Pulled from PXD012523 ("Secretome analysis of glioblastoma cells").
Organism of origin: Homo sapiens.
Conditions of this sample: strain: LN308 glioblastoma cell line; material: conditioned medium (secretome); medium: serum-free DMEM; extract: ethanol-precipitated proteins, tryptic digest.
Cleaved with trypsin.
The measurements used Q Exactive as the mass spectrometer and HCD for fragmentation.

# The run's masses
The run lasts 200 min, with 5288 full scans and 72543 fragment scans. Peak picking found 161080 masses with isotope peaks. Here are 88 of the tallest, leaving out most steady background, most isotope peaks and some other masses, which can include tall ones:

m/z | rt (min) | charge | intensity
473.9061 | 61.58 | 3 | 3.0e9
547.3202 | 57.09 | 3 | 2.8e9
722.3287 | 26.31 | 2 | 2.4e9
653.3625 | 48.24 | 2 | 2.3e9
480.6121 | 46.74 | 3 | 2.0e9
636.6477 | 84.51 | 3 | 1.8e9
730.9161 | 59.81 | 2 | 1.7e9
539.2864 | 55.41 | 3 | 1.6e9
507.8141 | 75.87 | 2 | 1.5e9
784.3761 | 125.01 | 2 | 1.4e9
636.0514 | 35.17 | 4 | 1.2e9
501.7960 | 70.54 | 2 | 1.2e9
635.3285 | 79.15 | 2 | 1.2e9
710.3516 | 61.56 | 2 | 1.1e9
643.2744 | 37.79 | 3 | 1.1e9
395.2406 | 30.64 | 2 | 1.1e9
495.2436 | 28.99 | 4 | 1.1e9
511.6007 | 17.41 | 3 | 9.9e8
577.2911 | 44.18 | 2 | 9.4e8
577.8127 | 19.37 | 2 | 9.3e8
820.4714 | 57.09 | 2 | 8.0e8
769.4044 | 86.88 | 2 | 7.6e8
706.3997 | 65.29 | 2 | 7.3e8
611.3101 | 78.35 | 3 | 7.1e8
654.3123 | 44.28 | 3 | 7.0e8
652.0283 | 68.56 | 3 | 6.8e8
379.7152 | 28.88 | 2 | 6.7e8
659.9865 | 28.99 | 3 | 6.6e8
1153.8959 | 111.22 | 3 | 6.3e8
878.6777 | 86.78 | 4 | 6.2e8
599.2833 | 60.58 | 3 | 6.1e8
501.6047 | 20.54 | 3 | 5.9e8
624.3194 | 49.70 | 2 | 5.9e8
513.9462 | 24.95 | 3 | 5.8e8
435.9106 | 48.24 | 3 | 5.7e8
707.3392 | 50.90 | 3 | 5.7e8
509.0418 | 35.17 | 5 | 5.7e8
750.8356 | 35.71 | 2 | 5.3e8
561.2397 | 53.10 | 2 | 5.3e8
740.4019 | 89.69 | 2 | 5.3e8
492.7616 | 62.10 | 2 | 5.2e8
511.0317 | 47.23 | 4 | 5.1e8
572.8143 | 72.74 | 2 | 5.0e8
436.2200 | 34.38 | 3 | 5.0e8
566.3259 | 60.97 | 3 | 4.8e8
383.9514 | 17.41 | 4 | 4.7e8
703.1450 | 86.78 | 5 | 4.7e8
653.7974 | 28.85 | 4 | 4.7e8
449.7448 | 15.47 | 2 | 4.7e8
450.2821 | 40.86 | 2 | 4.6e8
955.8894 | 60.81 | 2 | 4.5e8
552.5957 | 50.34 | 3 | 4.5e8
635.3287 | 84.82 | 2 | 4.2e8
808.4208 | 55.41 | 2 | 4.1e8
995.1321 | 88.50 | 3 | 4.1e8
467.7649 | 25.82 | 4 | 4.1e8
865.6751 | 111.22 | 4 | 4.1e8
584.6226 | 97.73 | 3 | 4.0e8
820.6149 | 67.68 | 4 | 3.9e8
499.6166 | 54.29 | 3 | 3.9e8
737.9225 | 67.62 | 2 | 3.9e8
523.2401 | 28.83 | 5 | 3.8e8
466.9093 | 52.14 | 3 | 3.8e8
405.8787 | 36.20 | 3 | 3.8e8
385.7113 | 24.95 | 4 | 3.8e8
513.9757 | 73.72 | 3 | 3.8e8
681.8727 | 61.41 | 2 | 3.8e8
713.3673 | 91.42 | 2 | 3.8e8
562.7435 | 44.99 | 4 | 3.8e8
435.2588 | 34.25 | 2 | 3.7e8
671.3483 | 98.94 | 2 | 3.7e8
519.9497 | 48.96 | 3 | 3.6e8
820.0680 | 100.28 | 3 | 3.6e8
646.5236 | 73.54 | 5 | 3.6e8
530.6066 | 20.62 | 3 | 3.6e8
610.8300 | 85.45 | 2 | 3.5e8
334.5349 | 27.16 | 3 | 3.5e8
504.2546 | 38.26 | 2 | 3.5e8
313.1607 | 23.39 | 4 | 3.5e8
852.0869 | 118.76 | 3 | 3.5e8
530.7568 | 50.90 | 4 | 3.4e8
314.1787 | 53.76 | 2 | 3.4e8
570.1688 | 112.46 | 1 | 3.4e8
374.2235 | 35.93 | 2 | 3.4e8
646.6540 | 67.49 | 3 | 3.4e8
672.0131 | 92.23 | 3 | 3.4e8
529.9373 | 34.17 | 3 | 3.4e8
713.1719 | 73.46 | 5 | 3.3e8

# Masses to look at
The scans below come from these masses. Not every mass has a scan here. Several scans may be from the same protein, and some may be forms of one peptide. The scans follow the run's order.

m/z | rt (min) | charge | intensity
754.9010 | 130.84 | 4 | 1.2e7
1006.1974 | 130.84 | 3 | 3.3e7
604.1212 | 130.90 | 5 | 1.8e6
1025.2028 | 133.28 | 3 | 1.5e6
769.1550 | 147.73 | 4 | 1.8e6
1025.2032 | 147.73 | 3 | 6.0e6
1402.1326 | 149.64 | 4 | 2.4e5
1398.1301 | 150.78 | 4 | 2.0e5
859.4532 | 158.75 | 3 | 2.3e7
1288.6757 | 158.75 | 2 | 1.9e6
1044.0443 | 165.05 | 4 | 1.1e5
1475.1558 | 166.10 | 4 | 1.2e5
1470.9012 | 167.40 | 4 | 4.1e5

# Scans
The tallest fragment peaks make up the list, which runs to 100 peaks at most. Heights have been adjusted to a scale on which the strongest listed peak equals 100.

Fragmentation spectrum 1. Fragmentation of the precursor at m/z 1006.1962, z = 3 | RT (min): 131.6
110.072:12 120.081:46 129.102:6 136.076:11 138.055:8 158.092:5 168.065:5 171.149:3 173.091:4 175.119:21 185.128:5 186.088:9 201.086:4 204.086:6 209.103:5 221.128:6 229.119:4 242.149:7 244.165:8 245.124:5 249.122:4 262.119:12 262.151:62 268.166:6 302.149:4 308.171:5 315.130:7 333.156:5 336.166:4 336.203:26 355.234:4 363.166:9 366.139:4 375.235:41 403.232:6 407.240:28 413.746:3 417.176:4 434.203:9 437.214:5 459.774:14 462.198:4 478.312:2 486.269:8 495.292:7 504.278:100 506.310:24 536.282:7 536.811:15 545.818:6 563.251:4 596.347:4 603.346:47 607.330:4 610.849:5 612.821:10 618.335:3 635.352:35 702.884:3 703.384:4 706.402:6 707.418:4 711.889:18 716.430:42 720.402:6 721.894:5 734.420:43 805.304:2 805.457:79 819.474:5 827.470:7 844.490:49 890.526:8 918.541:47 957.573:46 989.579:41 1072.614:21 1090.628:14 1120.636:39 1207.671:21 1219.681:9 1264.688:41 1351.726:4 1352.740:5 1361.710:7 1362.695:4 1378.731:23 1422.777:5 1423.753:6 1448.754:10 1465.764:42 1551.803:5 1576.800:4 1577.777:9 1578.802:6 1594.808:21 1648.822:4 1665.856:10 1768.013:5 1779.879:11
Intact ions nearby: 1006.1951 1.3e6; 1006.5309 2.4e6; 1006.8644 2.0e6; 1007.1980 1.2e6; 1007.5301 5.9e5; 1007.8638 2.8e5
Annotated peaks: 175.119 is y1 +R, 262.151 is y2 +S, 375.235 is y3 +I, 504.278 is y4 +E, 603.346 is y5 +V, 716.430 is y6 +L, 844.490 is y7 +Q, 957.573 is y8 +L, 1120.636 is y9 +Y, 1207.671 is y10 +S, 1264.688 is y11 +G, 1378.731 is y12 +N, 1465.764 is y13 +S, 1594.808 is y14 +E, 1665.856 is y15 +A, 1779.879 is y16 +N, 336.203 is b3 +VVH, 407.240 is b4 +A, 506.310 is b5 +V, 635.352 is b6 +E, 734.420 is b7 +V, 805.457 is b8 +A, 403.232 is b8++, 918.541 is b9 +L, 459.774 is b9++, 989.579 is b10 +A, 495.292 is b10++, 1090.628 is b11 +T, 545.818 is b11++, 1351.726 is b13 +FN, 1422.777 is b14 +A, 711.889 is b14++, 1551.803 is b15 +E, 158.092 is y1-NH3, 245.124 is y2-NH3, 486.269 is y4-H2O, 827.470 is y7-NH3, 413.746 is y7-H2O++, 1361.710 is y12-NH3, 1576.800 is y14-H2O, 1577.777 is y14-NH3, 1648.822 is y15-NH3, 1072.614 is b11-H2O, 536.811 is b11-H2O++, 1219.681 is b12-H2O, 702.884 is b14-H2O++, 703.384 is b14-NH3++, 171.149 is a2, 478.312 is a5, 173.091 is AT internal, 185.128 is AL internal, 186.088 is NA internal, 201.086 is AE internal, 209.103 is HA internal, 221.128 is TF-CO internal, 229.119 is VE internal, 242.149 is LQ internal, 249.122 is TF internal, 262.119 is FN internal, 308.171 is VHA internal, 315.130 is NAE internal, 333.156 is FNA internal, 355.234 is LQL internal, 363.166 is TFN internal, 434.203 is ATFN internal, 437.214 is HAVE internal, 462.198 is FNAE internal, 110.072 is imm. H, 120.081 is imm. F, 136.076 is imm. Y, 1352.740 is b13 M+1
Peptide candidates:
#1 VVHAVEVALATFNAESNGSYLQLVEISR | 0.99

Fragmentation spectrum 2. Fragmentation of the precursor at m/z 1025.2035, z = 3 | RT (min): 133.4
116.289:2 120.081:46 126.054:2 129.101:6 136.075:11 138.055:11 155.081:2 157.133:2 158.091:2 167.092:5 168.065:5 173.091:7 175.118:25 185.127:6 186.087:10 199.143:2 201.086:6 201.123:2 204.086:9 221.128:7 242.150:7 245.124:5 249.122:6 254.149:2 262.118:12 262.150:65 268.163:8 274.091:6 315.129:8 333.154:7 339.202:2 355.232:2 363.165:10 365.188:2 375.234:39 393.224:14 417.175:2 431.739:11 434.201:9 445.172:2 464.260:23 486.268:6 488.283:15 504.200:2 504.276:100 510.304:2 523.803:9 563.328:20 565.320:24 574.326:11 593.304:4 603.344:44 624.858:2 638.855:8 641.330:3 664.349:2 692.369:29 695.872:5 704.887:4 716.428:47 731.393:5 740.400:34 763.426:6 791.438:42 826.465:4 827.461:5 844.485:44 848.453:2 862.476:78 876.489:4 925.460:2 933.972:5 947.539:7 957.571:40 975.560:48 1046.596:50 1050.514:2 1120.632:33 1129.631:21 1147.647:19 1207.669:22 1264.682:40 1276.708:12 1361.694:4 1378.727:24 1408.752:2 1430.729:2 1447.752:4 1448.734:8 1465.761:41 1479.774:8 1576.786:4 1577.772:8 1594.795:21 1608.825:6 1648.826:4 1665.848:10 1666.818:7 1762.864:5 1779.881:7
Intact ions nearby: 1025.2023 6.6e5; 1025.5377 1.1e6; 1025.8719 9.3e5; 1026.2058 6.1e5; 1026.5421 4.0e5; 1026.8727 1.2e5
Against scan 1, this peptide measures about 57.02 Da heavier. Shared peaks include that scan's y9, y10, y11, y12, y13, y14, y15 and y16. Shifted by that mass: that scan's b3 to 393.224, b4 to 464.260, b5 to 563.328, b6 to 692.369, b7 to 791.438.
Annotated peaks: 175.118 is y1 +R, 262.150 is y2 +S, 375.234 is y3 +I, 504.276 is y4 +E, 603.344 is y5 +V, 716.428 is y6 +L, 844.485 is y7 +Q, 957.571 is y8 +L, 1120.632 is y9 +Y, 1207.669 is y10 +S, 1264.682 is y11 +G, 1378.727 is y12 +N, 1465.761 is y13 +S, 1594.795 is y14 +E, 1665.848 is y15 +A, 1779.881 is y16 +N, 199.143 is b2 +VV, 393.224 is b3 +H[Carbamidomethyl], 464.260 is b4 +A, 563.328 is b5 +V, 692.369 is b6 +E, 791.438 is b7 +V, 862.476 is b8 +A, 431.739 is b8++, 975.560 is b9 +L, 488.283 is b9++, 1046.596 is b10 +A, 523.803 is b10++, 1147.647 is b11 +T, 574.326 is b11++, 1408.752 is b13 +FN, 704.887 is b13++, 740.400 is b14++ +A, 1608.825 is b15 +E, 933.972 is b18++ +SNG, 158.091 is y1-NH3, 245.124 is y2-NH3, 486.268 is y4-H2O, 827.461 is y7-NH3, 1361.694 is y12-NH3, 1447.752 is y13-H2O, 1448.734 is y13-NH3, 1576.786 is y14-H2O, 1577.772 is y14-NH3, 1648.826 is y15-NH3, 1762.864 is y16-NH3, 1129.631 is b11-H2O, 565.320 is b11-H2O++, 1276.708 is b12-H2O, 638.855 is b12-H2O++, 695.872 is b13-H2O++, 731.393 is b14-H2O++, 925.460 is b18-NH3++, 155.081 is AT-H2O internal, 157.133 is AL-CO internal, 173.091 is AT internal, 185.127 is AL internal, 186.087 is NA internal, 201.086 is AE internal, 201.123 is IS internal, 221.128 is TF-CO internal, 242.150 is LQ internal, 249.122 is TF internal, 262.118 is FN internal, 315.129 is NAE internal, 333.154 is FNA internal, 355.232 is LQL internal, 363.165 is TFN internal, 434.201 is ATFN internal, 120.081 is imm. F, 136.075 is imm. Y
Peptide candidates:
#1 VVH[Carbamidomethyl]AVEVALATFNAESNGSYLQLVEISR | 0.75
#2 [Carbamidomethyl]-VVHAVEVALATFNAESNGSYLQLVEISR | 0.15

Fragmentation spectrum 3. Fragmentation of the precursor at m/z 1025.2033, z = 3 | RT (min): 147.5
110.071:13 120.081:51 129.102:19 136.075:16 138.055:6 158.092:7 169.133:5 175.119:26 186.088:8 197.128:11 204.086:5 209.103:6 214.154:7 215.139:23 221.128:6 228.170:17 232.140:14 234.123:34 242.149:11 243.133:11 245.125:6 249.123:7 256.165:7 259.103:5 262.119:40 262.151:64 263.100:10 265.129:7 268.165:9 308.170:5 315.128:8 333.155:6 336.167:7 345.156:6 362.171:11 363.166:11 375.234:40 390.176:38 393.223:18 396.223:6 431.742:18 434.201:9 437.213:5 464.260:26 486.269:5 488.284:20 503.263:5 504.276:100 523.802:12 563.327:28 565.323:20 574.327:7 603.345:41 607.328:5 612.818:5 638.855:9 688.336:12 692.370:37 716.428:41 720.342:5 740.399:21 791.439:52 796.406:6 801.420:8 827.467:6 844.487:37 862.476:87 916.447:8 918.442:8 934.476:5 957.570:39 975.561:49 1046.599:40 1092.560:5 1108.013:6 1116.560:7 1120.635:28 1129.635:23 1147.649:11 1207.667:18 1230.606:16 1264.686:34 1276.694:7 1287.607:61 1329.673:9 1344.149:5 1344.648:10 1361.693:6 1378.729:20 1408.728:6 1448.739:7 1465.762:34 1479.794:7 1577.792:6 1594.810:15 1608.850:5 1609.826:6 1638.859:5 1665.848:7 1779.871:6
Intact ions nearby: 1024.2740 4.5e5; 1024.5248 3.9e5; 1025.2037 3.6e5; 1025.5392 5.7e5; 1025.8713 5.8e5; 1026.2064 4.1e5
Against scan 1, the neutral mass is about 57.02 Da heavier. The peaks in common include that scan's y9, y10, y11, y12, y13, y14, y15 and y16. Shifted by that mass: scan 1's b3 to 393.223, b4 to 464.260, b5 to 563.327, b6 to 692.370, b7 to 791.439.
Annotated peaks: 175.119 is y1 +R, 262.151 is y2 +S, 375.234 is y3 +I, 504.276 is y4 +E, 603.345 is y5 +V, 716.428 is y6 +L, 844.487 is y7 +Q, 957.570 is y8 +L, 1120.635 is y9 +Y, 1207.667 is y10 +S, 1264.686 is y11 +G, 1378.729 is y12 +N, 1465.762 is y13 +S, 1594.810 is y14 +E, 1665.848 is y15 +A, 1779.871 is y16 +N, 256.165 is b2 +[Carbamidomethyl]-VV, 393.223 is b3 +H, 464.260 is b4 +A, 563.327 is b5 +V, 692.370 is b6 +E, 791.439 is b7 +V, 396.223 is b7++, 862.476 is b8 +A, 431.742 is b8++, 975.561 is b9 +L, 488.284 is b9++, 1046.599 is b10 +A, 523.802 is b10++, 1147.649 is b11 +T, 574.327 is b11++, 1479.794 is b14 +FNA, 740.399 is b14++, 158.092 is y1-NH3, 245.125 is y2-NH3, 486.269 is y4-H2O, 827.467 is y7-NH3, 1361.693 is y12-NH3, 1448.739 is y13-NH3, 1129.635 is b11-H2O, 565.323 is b11-H2O++, 1276.694 is b12-H2O, 638.855 is b12-H2O++, 796.406 is b15-NH3++, 129.102 is a1, 228.170 is a2, 186.088 is NA internal, 209.103 is HA internal, 214.154 is LQ-CO internal, 215.139 is EI-CO internal, 221.128 is TF-CO internal, 234.123 is FN-CO internal, 242.149 is LQ internal, 243.133 is EI internal, 249.123 is TF internal, 259.103 is SNG internal, 262.119 is FN internal, 308.170 is VHA internal, 315.128 is NAE internal, 333.155 is FNA internal, 345.156 is TFN-H2O internal, 363.166 is TFN internal, 434.201 is ATFN internal, 437.213 is HAVE internal, 110.071 is imm. H, 120.081 is imm. F, 136.075 is imm. Y
Peptide candidates:
#1 [Carbamidomethyl]-VVHAVEVALATFNAESNGSYLQLVEISR | 0.60
#2 VVH[Carbamidomethyl]AVEVALATFNAESNGSYLQLVEISR | 0.10
#3 other | 0.30

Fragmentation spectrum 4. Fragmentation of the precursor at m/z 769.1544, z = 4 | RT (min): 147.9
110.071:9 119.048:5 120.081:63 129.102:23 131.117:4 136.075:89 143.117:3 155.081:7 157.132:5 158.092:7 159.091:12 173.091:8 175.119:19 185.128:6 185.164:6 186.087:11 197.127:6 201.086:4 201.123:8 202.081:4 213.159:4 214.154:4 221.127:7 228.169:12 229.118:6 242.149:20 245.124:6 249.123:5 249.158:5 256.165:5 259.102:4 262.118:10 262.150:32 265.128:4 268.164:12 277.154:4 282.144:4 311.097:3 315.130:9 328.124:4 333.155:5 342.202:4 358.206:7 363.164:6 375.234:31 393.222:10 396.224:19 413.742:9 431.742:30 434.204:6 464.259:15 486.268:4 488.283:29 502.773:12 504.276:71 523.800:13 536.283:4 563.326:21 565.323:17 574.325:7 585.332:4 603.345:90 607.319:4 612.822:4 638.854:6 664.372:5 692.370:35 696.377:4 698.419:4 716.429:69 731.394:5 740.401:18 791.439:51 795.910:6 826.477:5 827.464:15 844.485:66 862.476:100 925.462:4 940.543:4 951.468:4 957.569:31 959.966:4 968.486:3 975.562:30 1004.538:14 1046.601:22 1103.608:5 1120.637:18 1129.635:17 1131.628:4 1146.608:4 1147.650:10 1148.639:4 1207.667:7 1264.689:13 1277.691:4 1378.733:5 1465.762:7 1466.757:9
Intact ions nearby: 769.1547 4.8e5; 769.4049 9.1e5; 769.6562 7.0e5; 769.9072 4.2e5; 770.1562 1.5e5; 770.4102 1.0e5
Compared with scan 1, the neutral mass is about 57.02 Da heavier. Shared peaks include scan 1's y6, y7, y8, y9, y10, y11, y12 and y13. Shifted by that mass: scan 1's b3 to 393.222, b4 to 464.259, b5 to 563.326, b6 to 692.370, b7 to 791.439.
Annotated peaks: 175.119 is y1 +R, 262.150 is y2 +S, 375.234 is y3 +I, 504.276 is y4 +E, 603.345 is y5 +V, 716.429 is y6 +L, 844.485 is y7 +Q, 957.569 is y8 +L, 1120.637 is y9 +Y, 1207.667 is y10 +S, 1264.689 is y11 +G, 1378.733 is y12 +N, 1465.762 is y13 +S, 256.165 is b2 +[Carbamidomethyl]-VV, 393.222 is b3 +H, 464.259 is b4 +A, 563.326 is b5 +V, 692.370 is b6 +E, 791.439 is b7 +V, 396.224 is b7++, 862.476 is b8 +A, 431.742 is b8++, 975.562 is b9 +L, 488.283 is b9++, 1046.601 is b10 +A, 523.800 is b10++, 1147.650 is b11 +T, 574.325 is b11++, 740.401 is b14++ +FNA, 158.092 is y1-NH3, 245.124 is y2-NH3, 358.206 is y3-NH3, 486.268 is y4-H2O, 585.332 is y5-H2O, 698.419 is y6-H2O, 826.477 is y7-H2O, 827.464 is y7-NH3, 413.742 is y7-H2O++, 940.543 is y8-NH3, 1103.608 is y9-NH3, 1129.635 is b11-H2O, 565.323 is b11-H2O++, 638.854 is b12-H2O++, 731.394 is b14-H2O++, 795.910 is b15-H2O++, 925.462 is b18-NH3++, 968.486 is b19-H2O++, 129.102 is a1, 228.169 is a2, 664.372 is a6, 155.081 is AT-H2O internal, 157.132 is AL-CO internal, 173.091 is AT internal, 185.128 is AL internal, 185.164 is LV-CO internal, 186.087 is NA internal, 201.086 is AE internal, 201.123 is IS internal, 202.081 is SN internal, 213.159 is LV internal, 214.154 is LQ-CO internal, 221.127 is TF-CO internal, 229.118 is VE internal, 242.149 is LQ internal, 249.123 is TF internal, 249.158 is YL-CO internal, 259.102 is SNG internal, 262.118 is FN internal, 277.154 is YL internal, 315.130 is NAE internal, 333.155 is FNA internal, 342.202 is LVE internal, 363.164 is TFN internal, 434.204 is ATFN internal, 110.071 is imm. H, 120.081 is imm. F, 136.075 is imm. Y, 1466.757 is y13 M+1
Peptide candidates:
#1 [Carbamidomethyl]-VVHAVEVALATFNAESNGSYLQLVEISR | 0.65
#2 VVH[Carbamidomethyl]AVEVALATFNAESNGSYLQLVEISR | 0.05
#3 other | 0.30

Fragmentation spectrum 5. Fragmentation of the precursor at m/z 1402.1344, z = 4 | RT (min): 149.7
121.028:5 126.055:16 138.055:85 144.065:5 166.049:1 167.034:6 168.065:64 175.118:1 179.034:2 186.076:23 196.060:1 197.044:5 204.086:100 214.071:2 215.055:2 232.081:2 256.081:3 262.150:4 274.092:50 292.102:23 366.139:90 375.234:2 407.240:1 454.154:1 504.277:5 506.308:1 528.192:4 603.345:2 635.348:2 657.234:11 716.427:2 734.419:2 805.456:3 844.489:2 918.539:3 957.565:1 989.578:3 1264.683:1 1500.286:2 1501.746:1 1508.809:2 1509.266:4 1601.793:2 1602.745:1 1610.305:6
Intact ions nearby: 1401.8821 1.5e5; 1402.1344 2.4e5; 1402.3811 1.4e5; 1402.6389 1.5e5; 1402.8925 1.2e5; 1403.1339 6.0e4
Annotated peaks: no ion series assigned
Peptide candidates: no reliable match

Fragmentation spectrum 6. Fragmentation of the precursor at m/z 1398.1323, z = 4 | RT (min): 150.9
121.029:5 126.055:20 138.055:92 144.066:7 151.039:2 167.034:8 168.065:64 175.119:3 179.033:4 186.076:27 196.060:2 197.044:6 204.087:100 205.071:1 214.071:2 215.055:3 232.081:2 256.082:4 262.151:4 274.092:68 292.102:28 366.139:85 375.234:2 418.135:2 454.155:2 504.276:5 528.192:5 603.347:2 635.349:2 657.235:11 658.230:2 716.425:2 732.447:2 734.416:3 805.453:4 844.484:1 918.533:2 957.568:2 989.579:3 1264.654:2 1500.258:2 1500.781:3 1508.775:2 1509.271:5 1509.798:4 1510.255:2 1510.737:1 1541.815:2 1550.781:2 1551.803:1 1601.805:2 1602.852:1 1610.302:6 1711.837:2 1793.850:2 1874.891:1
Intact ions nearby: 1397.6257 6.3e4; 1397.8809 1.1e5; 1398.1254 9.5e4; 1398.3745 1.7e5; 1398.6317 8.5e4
Annotated peaks: 175.119 is y1 +R, 262.151 is y2 +S, 375.234 is y3 +I, 504.276 is y4 +E, 603.347 is y5 +V, 716.425 is y6 +L, 844.484 is y7 +Q, 957.568 is y8 +L, 635.349 is b6, 734.416 is b7 +V, 805.453 is b8 +A, 918.533 is b9 +L, 989.579 is b10 +A, 1551.803 is b15, 138.055 is HexNAc fragment oxonium, 144.066 is HexNAc fragment oxonium, 168.065 is HexNAc-2H2O oxonium, 186.076 is HexNAc-H2O oxonium, 204.087 is HexNAc oxonium, 274.092 is NeuAc-H2O oxonium, 292.102 is NeuAc oxonium, 366.139 is HexHexNAc oxonium, 528.192 is Hex2HexNAc oxonium, 657.235 is HexHexNAcNeuAc oxonium, 1508.775 is Y0++, 1610.302 is Y1++, 1509.271 is Y0++ M+1
Peptide candidates:
#1 VVHAVEVALATFNAESNGSYLQLVEISR, glycosylated (about 2571 Da of glycan, composition uncertain), taking the precursor as the M+2 isotope peak | 0.90

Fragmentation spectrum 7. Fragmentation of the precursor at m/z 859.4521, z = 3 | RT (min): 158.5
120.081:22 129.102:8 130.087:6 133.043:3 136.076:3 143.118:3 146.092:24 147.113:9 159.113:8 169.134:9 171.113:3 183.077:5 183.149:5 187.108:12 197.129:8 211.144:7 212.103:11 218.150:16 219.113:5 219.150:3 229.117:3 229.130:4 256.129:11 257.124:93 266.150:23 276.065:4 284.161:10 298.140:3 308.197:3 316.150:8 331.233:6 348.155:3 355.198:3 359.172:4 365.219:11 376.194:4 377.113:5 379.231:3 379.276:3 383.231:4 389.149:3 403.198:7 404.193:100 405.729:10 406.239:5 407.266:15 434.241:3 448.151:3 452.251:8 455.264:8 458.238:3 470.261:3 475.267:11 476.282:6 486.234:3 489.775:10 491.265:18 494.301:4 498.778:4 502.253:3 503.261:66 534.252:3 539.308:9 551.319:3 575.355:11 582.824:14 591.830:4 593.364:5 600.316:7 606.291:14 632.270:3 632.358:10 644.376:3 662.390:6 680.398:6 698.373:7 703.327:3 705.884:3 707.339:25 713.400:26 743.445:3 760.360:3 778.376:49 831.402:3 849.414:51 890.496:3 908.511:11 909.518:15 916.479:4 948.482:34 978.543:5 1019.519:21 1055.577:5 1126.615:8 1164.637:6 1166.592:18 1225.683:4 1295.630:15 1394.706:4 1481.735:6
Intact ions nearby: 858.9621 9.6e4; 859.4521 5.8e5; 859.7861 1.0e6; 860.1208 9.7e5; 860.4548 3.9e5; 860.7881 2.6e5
Annotated peaks: 147.113 is y1 +K, 218.150 is y2 +A, 331.233 is y3 +I, 491.265 is y4 +C[Carbamidomethyl], 606.291 is y5 +D, 707.339 is y6 +T, 778.376 is y7 +A, 849.414 is y8 +A, 948.482 is y9 +V, 1019.519 is y10 +A, 1166.592 is y11 +F, 1295.630 is y12 +E, 1394.706 is y13 +V, 1481.735 is y14 +S, 257.124 is b2 +[Carbamidomethyl]-AQ, 404.193 is b3 +F, 503.261 is b4 +V, 600.316 is b5 +P, 713.400 is b6 +L, 909.518 is b8 +PV, 129.102 is y1-H2O, 130.087 is y1-NH3, 760.360 is y7-H2O, 831.402 is y8-H2O, 486.234 is b4-NH3, 978.543 is b9-H2O, 1164.637 is b11-H2O, 229.130 is a2, 376.194 is a3, 475.267 is a4, 143.118 is AV-CO internal, 159.113 is VS-CO internal, 169.134 is VP-CO internal, 171.113 is AV internal, 183.149 is PL-CO internal, 187.108 is VS internal, 197.129 is VP internal, 211.144 is PL internal, 219.113 is FA internal, 229.117 is VE internal, 266.150 is PVS-H2O internal, 276.065 is DC[Carbamidomethyl] internal, 284.161 is PVS internal, 298.140 is SVE-H2O internal, 308.197 is PLP internal, 316.150 is SVE internal, 348.155 is EFA internal, 377.113 is TDC[Carbamidomethyl] internal, 383.231 is PVSV internal, 389.149 is DC[Carbamidomethyl]I internal, 407.266 is VPLP internal, 448.151 is ATDC[Carbamidomethyl] internal, 470.261 is PVSVS internal, 494.301 is PLPVS internal, 593.364 is PLPVSV internal, 120.081 is imm. F, 133.043 is imm. C(cam)
Peptide candidates:
#1 [Carbamidomethyl]-AQFVPLPVSVSVEFAVAATDC[Carbamidomethyl]IAK | 0.75
#2 other | 0.25

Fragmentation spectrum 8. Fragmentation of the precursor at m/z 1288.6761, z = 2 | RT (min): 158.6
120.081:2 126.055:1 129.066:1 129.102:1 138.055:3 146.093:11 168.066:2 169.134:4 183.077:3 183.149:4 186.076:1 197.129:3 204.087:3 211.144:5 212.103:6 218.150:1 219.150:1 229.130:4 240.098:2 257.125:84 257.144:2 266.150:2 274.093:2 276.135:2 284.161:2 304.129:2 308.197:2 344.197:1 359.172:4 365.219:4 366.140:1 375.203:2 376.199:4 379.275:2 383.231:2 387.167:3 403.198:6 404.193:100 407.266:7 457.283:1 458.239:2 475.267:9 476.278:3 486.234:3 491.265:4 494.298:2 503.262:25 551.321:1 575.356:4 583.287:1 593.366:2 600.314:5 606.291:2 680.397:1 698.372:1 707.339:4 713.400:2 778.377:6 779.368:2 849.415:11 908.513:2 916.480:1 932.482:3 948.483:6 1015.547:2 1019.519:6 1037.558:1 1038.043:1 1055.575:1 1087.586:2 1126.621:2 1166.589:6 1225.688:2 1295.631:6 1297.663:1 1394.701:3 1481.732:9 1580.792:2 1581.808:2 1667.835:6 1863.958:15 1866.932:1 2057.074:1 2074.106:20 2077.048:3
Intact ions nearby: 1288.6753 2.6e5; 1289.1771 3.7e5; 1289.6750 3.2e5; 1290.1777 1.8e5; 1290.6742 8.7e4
Annotated peaks: 218.150 is y2 +AK, 491.265 is y4 +C[Carbamidomethyl]I, 606.291 is y5 +D, 707.339 is y6 +T, 778.377 is y7 +A, 849.415 is y8 +A, 948.483 is y9 +V, 1019.519 is y10 +A, 1166.589 is y11 +F, 1295.631 is y12 +E, 1394.701 is y13 +V, 1481.732 is y14 +S, 1580.792 is y15 +V, 1667.835 is y16 +S, 1863.958 is y18 +PV, 932.482 is y18++, 2074.106 is y20 +PL, 1037.558 is y20++, 129.066 is b1 +[Carbamidomethyl]-A, 257.125 is b2 +Q, 404.193 is b3 +F, 503.262 is b4 +V, 600.314 is b5 +P, 713.400 is b6 +L, 129.102 is y1-H2O, 2057.074 is y20-NH3, 240.098 is b2-NH3, 387.167 is b3-NH3, 486.234 is b4-NH3, 583.287 is b5-NH3, 229.130 is a2, 376.199 is a3, 475.267 is a4, 169.134 is VP-CO internal, 183.149 is PL-CO internal, 197.129 is VP internal, 211.144 is PL internal, 266.150 is PVS-H2O internal, 276.135 is QF internal, 284.161 is PVS internal, 308.197 is PLP internal, 344.197 is FVP internal, 375.203 is QFV internal, 383.231 is PVSV internal, 407.266 is VPLP internal, 457.283 is FVPL internal, 494.298 is PLPVS internal, 593.366 is PLPVSV internal, 120.081 is imm. F, 1581.808 is y15 M+1
Peptide candidates:
#1 [Carbamidomethyl]-AQFVPLPVSVSVEFAVAATDC[Carbamidomethyl]IAK | 0.85
#2 other | 0.15

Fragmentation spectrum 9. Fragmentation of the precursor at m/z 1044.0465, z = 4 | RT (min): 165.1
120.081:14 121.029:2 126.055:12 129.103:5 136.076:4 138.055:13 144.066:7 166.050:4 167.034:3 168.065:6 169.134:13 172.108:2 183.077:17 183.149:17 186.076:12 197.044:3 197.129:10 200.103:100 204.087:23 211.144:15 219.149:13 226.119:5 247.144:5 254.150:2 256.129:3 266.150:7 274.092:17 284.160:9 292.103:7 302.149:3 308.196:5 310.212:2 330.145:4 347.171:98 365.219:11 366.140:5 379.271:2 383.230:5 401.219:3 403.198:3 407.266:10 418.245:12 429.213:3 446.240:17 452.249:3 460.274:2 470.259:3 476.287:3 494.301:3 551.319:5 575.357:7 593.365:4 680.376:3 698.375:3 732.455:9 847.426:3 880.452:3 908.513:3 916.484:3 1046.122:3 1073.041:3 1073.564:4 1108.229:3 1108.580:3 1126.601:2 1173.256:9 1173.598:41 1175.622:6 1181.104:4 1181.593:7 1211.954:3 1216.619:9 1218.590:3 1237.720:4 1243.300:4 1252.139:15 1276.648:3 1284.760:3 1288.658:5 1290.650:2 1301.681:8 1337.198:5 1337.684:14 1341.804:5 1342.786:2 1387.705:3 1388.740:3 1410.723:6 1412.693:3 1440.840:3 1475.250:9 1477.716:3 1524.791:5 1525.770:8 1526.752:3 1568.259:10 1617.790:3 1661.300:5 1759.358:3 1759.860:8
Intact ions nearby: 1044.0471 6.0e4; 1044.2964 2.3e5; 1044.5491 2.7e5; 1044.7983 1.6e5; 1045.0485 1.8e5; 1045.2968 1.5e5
Annotated peaks: 460.274 is y4, 847.426 is y7 +C[Carbamidomethyl]NL, 1288.658 is y11, 1387.705 is y12 +V, 1073.041 is y18++, 1181.104 is y20++ +TD, 1216.619 is y21++ +A, 1252.139 is y22++ +A, 1301.681 is y23++ +V, 1337.198 is y24++ +A, 1410.723 is y25++ +F, 1475.250 is y26++ +E, 1524.791 is y27++ +V, 1568.259 is y28++ +S, 1173.256 is y32+++, 1243.300 is y34+++ +PL, 200.103 is b2 +AQ, 347.171 is b3 +F, 446.240 is b4 +V, 129.103 is y1-H2O, 183.077 is b2-NH3, 330.145 is b3-NH3, 429.213 is b4-NH3, 172.108 is a2, 418.245 is a4, 169.134 is VP-CO internal, 183.149 is PL-CO internal, 197.129 is VP internal, 211.144 is PL internal, 219.149 is FV-CO internal, 247.144 is FV internal, 266.150 is PVS-H2O internal, 284.160 is PVS internal, 308.196 is PLP internal, 310.212 is VPL internal, 383.230 is PVSV internal, 407.266 is VPLP internal, 470.259 is PVSVS internal, 494.301 is PLPVS internal, 593.365 is PLPVSV internal, 120.081 is imm. F
Peptide candidates:
#1 AQFVPLPVSVSVEFAVAATDC[Carbamidomethyl]IAK[Carbamidomethyl]EVVDPTKC[Carbamidomethyl]NLLAEK | 0.25
#2 AQFVPLPVSVSVEFAVAATDC[Carbamidomethyl]IAKE[Carbamidomethyl]VVDPTKC[Carbamidomethyl]NLLAEK | 0.10
#3 other | 0.65

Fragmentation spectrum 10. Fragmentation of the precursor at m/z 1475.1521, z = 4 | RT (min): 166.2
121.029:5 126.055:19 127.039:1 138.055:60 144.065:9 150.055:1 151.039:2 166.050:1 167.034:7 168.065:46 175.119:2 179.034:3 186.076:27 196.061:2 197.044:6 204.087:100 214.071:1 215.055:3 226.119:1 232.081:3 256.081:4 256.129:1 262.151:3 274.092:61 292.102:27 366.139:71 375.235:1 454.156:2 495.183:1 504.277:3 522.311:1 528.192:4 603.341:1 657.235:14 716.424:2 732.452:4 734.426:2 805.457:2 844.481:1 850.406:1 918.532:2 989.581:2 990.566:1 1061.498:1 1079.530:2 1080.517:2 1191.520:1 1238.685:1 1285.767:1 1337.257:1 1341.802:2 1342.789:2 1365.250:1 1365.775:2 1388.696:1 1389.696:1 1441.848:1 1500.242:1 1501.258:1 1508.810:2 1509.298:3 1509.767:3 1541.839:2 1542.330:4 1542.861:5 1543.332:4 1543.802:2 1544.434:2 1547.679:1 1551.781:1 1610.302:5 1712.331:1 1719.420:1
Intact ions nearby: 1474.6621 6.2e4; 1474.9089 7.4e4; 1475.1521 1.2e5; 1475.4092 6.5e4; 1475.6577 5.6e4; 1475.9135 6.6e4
Annotated peaks: 175.119 is y1 +R, 262.151 is y2 +S, 375.235 is y3 +I, 504.277 is y4 +E, 603.341 is y5 +V, 716.424 is y6 +L, 844.481 is y7 +Q, 734.426 is b7, 805.457 is b8 +A, 918.532 is b9 +L, 989.581 is b10 +A, 138.055 is HexNAc fragment oxonium, 144.065 is HexNAc fragment oxonium, 168.065 is HexNAc-2H2O oxonium, 186.076 is HexNAc-H2O oxonium, 204.087 is HexNAc oxonium, 366.139 is HexHexNAc oxonium, 528.192 is Hex2HexNAc oxonium, 1508.810 is Y0++, 1610.302 is Y1++
Peptide candidates:
#1 VVHAVEVALATFNAESNGSYLQLVEISR plus an N-glycan near 2880 Da; its composition is open, taking the precursor as the M+1 isotope peak | 0.90

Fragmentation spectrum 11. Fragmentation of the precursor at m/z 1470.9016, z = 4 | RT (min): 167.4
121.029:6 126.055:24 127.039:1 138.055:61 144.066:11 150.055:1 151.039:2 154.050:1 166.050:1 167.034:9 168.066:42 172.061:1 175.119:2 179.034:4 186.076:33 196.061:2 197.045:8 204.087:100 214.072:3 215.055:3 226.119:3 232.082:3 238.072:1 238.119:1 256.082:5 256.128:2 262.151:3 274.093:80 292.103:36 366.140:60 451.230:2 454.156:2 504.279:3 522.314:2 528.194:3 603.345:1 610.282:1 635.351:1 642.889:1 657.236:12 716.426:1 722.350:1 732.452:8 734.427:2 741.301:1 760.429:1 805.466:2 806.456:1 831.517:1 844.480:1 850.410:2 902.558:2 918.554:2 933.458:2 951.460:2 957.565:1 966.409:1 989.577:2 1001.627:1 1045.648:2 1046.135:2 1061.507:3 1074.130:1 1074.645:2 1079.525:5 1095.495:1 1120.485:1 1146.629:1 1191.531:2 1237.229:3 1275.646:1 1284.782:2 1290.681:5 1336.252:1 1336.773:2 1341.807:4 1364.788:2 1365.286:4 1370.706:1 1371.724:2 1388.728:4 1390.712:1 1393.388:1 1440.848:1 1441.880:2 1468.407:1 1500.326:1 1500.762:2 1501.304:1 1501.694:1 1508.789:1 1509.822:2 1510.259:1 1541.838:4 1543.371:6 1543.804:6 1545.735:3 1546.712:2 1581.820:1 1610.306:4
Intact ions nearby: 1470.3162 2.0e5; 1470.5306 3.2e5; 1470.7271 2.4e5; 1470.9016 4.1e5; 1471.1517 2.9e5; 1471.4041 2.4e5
Annotated peaks: 175.119 is y1 +R, 262.151 is y2 +S, 504.279 is y4 +EI, 603.345 is y5 +V, 716.426 is y6 +L, 844.480 is y7 +Q, 957.565 is y8 +L, 635.351 is b6, 734.427 is b7 +V, 805.466 is b8 +A, 918.554 is b9 +L, 989.577 is b10 +A, 138.055 is HexNAc fragment oxonium, 144.066 is HexNAc fragment oxonium, 168.066 is HexNAc-2H2O oxonium, 186.076 is HexNAc-H2O oxonium, 204.087 is HexNAc oxonium, 366.140 is HexHexNAc oxonium, 528.194 is Hex2HexNAc oxonium, 1508.789 is Y0++, 1610.306 is Y1++
Peptide candidates:
#1 VVHAVEVALATFNAESNGSYLQLVEISR plus an N-glycan near 2864 Da; its composition is open | 0.90

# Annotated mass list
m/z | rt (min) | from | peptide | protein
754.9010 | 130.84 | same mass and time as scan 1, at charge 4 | VVHAVEVALATFNAESNGSYLQLVEISR | AHSG of Bos taurus, a contaminant
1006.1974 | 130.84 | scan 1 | VVHAVEVALATFNAESNGSYLQLVEISR | AHSG of Bos taurus, a contaminant
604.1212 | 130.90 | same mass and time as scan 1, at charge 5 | VVHAVEVALATFNAESNGSYLQLVEISR | AHSG of Bos taurus, a contaminant
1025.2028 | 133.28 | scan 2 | VVH[Carbamidomethyl]AVEVALATFNAESNGSYLQLVEISR (site uncertain) | AHSG of Bos taurus, a contaminant
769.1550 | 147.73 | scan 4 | [Carbamidomethyl]-VVHAVEVALATFNAESNGSYLQLVEISR (uncertain) | AHSG of Bos taurus, a contaminant, if the peptide is right
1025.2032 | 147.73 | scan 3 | [Carbamidomethyl]-VVHAVEVALATFNAESNGSYLQLVEISR (uncertain) | AHSG of Bos taurus, a contaminant, if the peptide is right
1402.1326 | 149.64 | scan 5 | unknown | -
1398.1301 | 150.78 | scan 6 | VVHAVEVALATFNAESNGSYLQLVEISR carrying about 2571 Da of N-glycan of unsettled composition, taking the precursor as the M+2 isotope peak | AHSG of Bos taurus, a contaminant
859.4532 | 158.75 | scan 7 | [Carbamidomethyl]-AQFVPLPVSVSVEFAVAATDC[Carbamidomethyl]IAK (uncertain) | AHSG of Bos taurus, a contaminant, if the peptide is right
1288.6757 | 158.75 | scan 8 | [Carbamidomethyl]-AQFVPLPVSVSVEFAVAATDC[Carbamidomethyl]IAK | AHSG of Bos taurus, a contaminant
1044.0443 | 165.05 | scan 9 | AQFVPLPVSVSVEFAVAATDC[Carbamidomethyl]IAK[Carbamidomethyl]EVVDPTKC[Carbamidomethyl]NLLAEK (only a guess) | AHSG of Bos taurus, a contaminant, if the peptide is right
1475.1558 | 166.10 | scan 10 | VVHAVEVALATFNAESNGSYLQLVEISR with an N-glycan of about 2880 Da, composition not settled, taking the precursor as the M+1 isotope peak | AHSG of Bos taurus, a contaminant
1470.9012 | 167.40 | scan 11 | VVHAVEVALATFNAESNGSYLQLVEISR plus an N-glycan near 2864 Da; its composition is open | AHSG of Bos taurus, a contaminant

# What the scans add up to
- Scans 1, 2, 6, 8, 10 and 11: 2 peptides of Alpha-2-HS-glycoprotein (AHSG, P12763, Bos taurus), a common contaminant. These scans cover residues 160-211 of its 359 residues. Scans 3, 4, 7 and 9 may belong here too.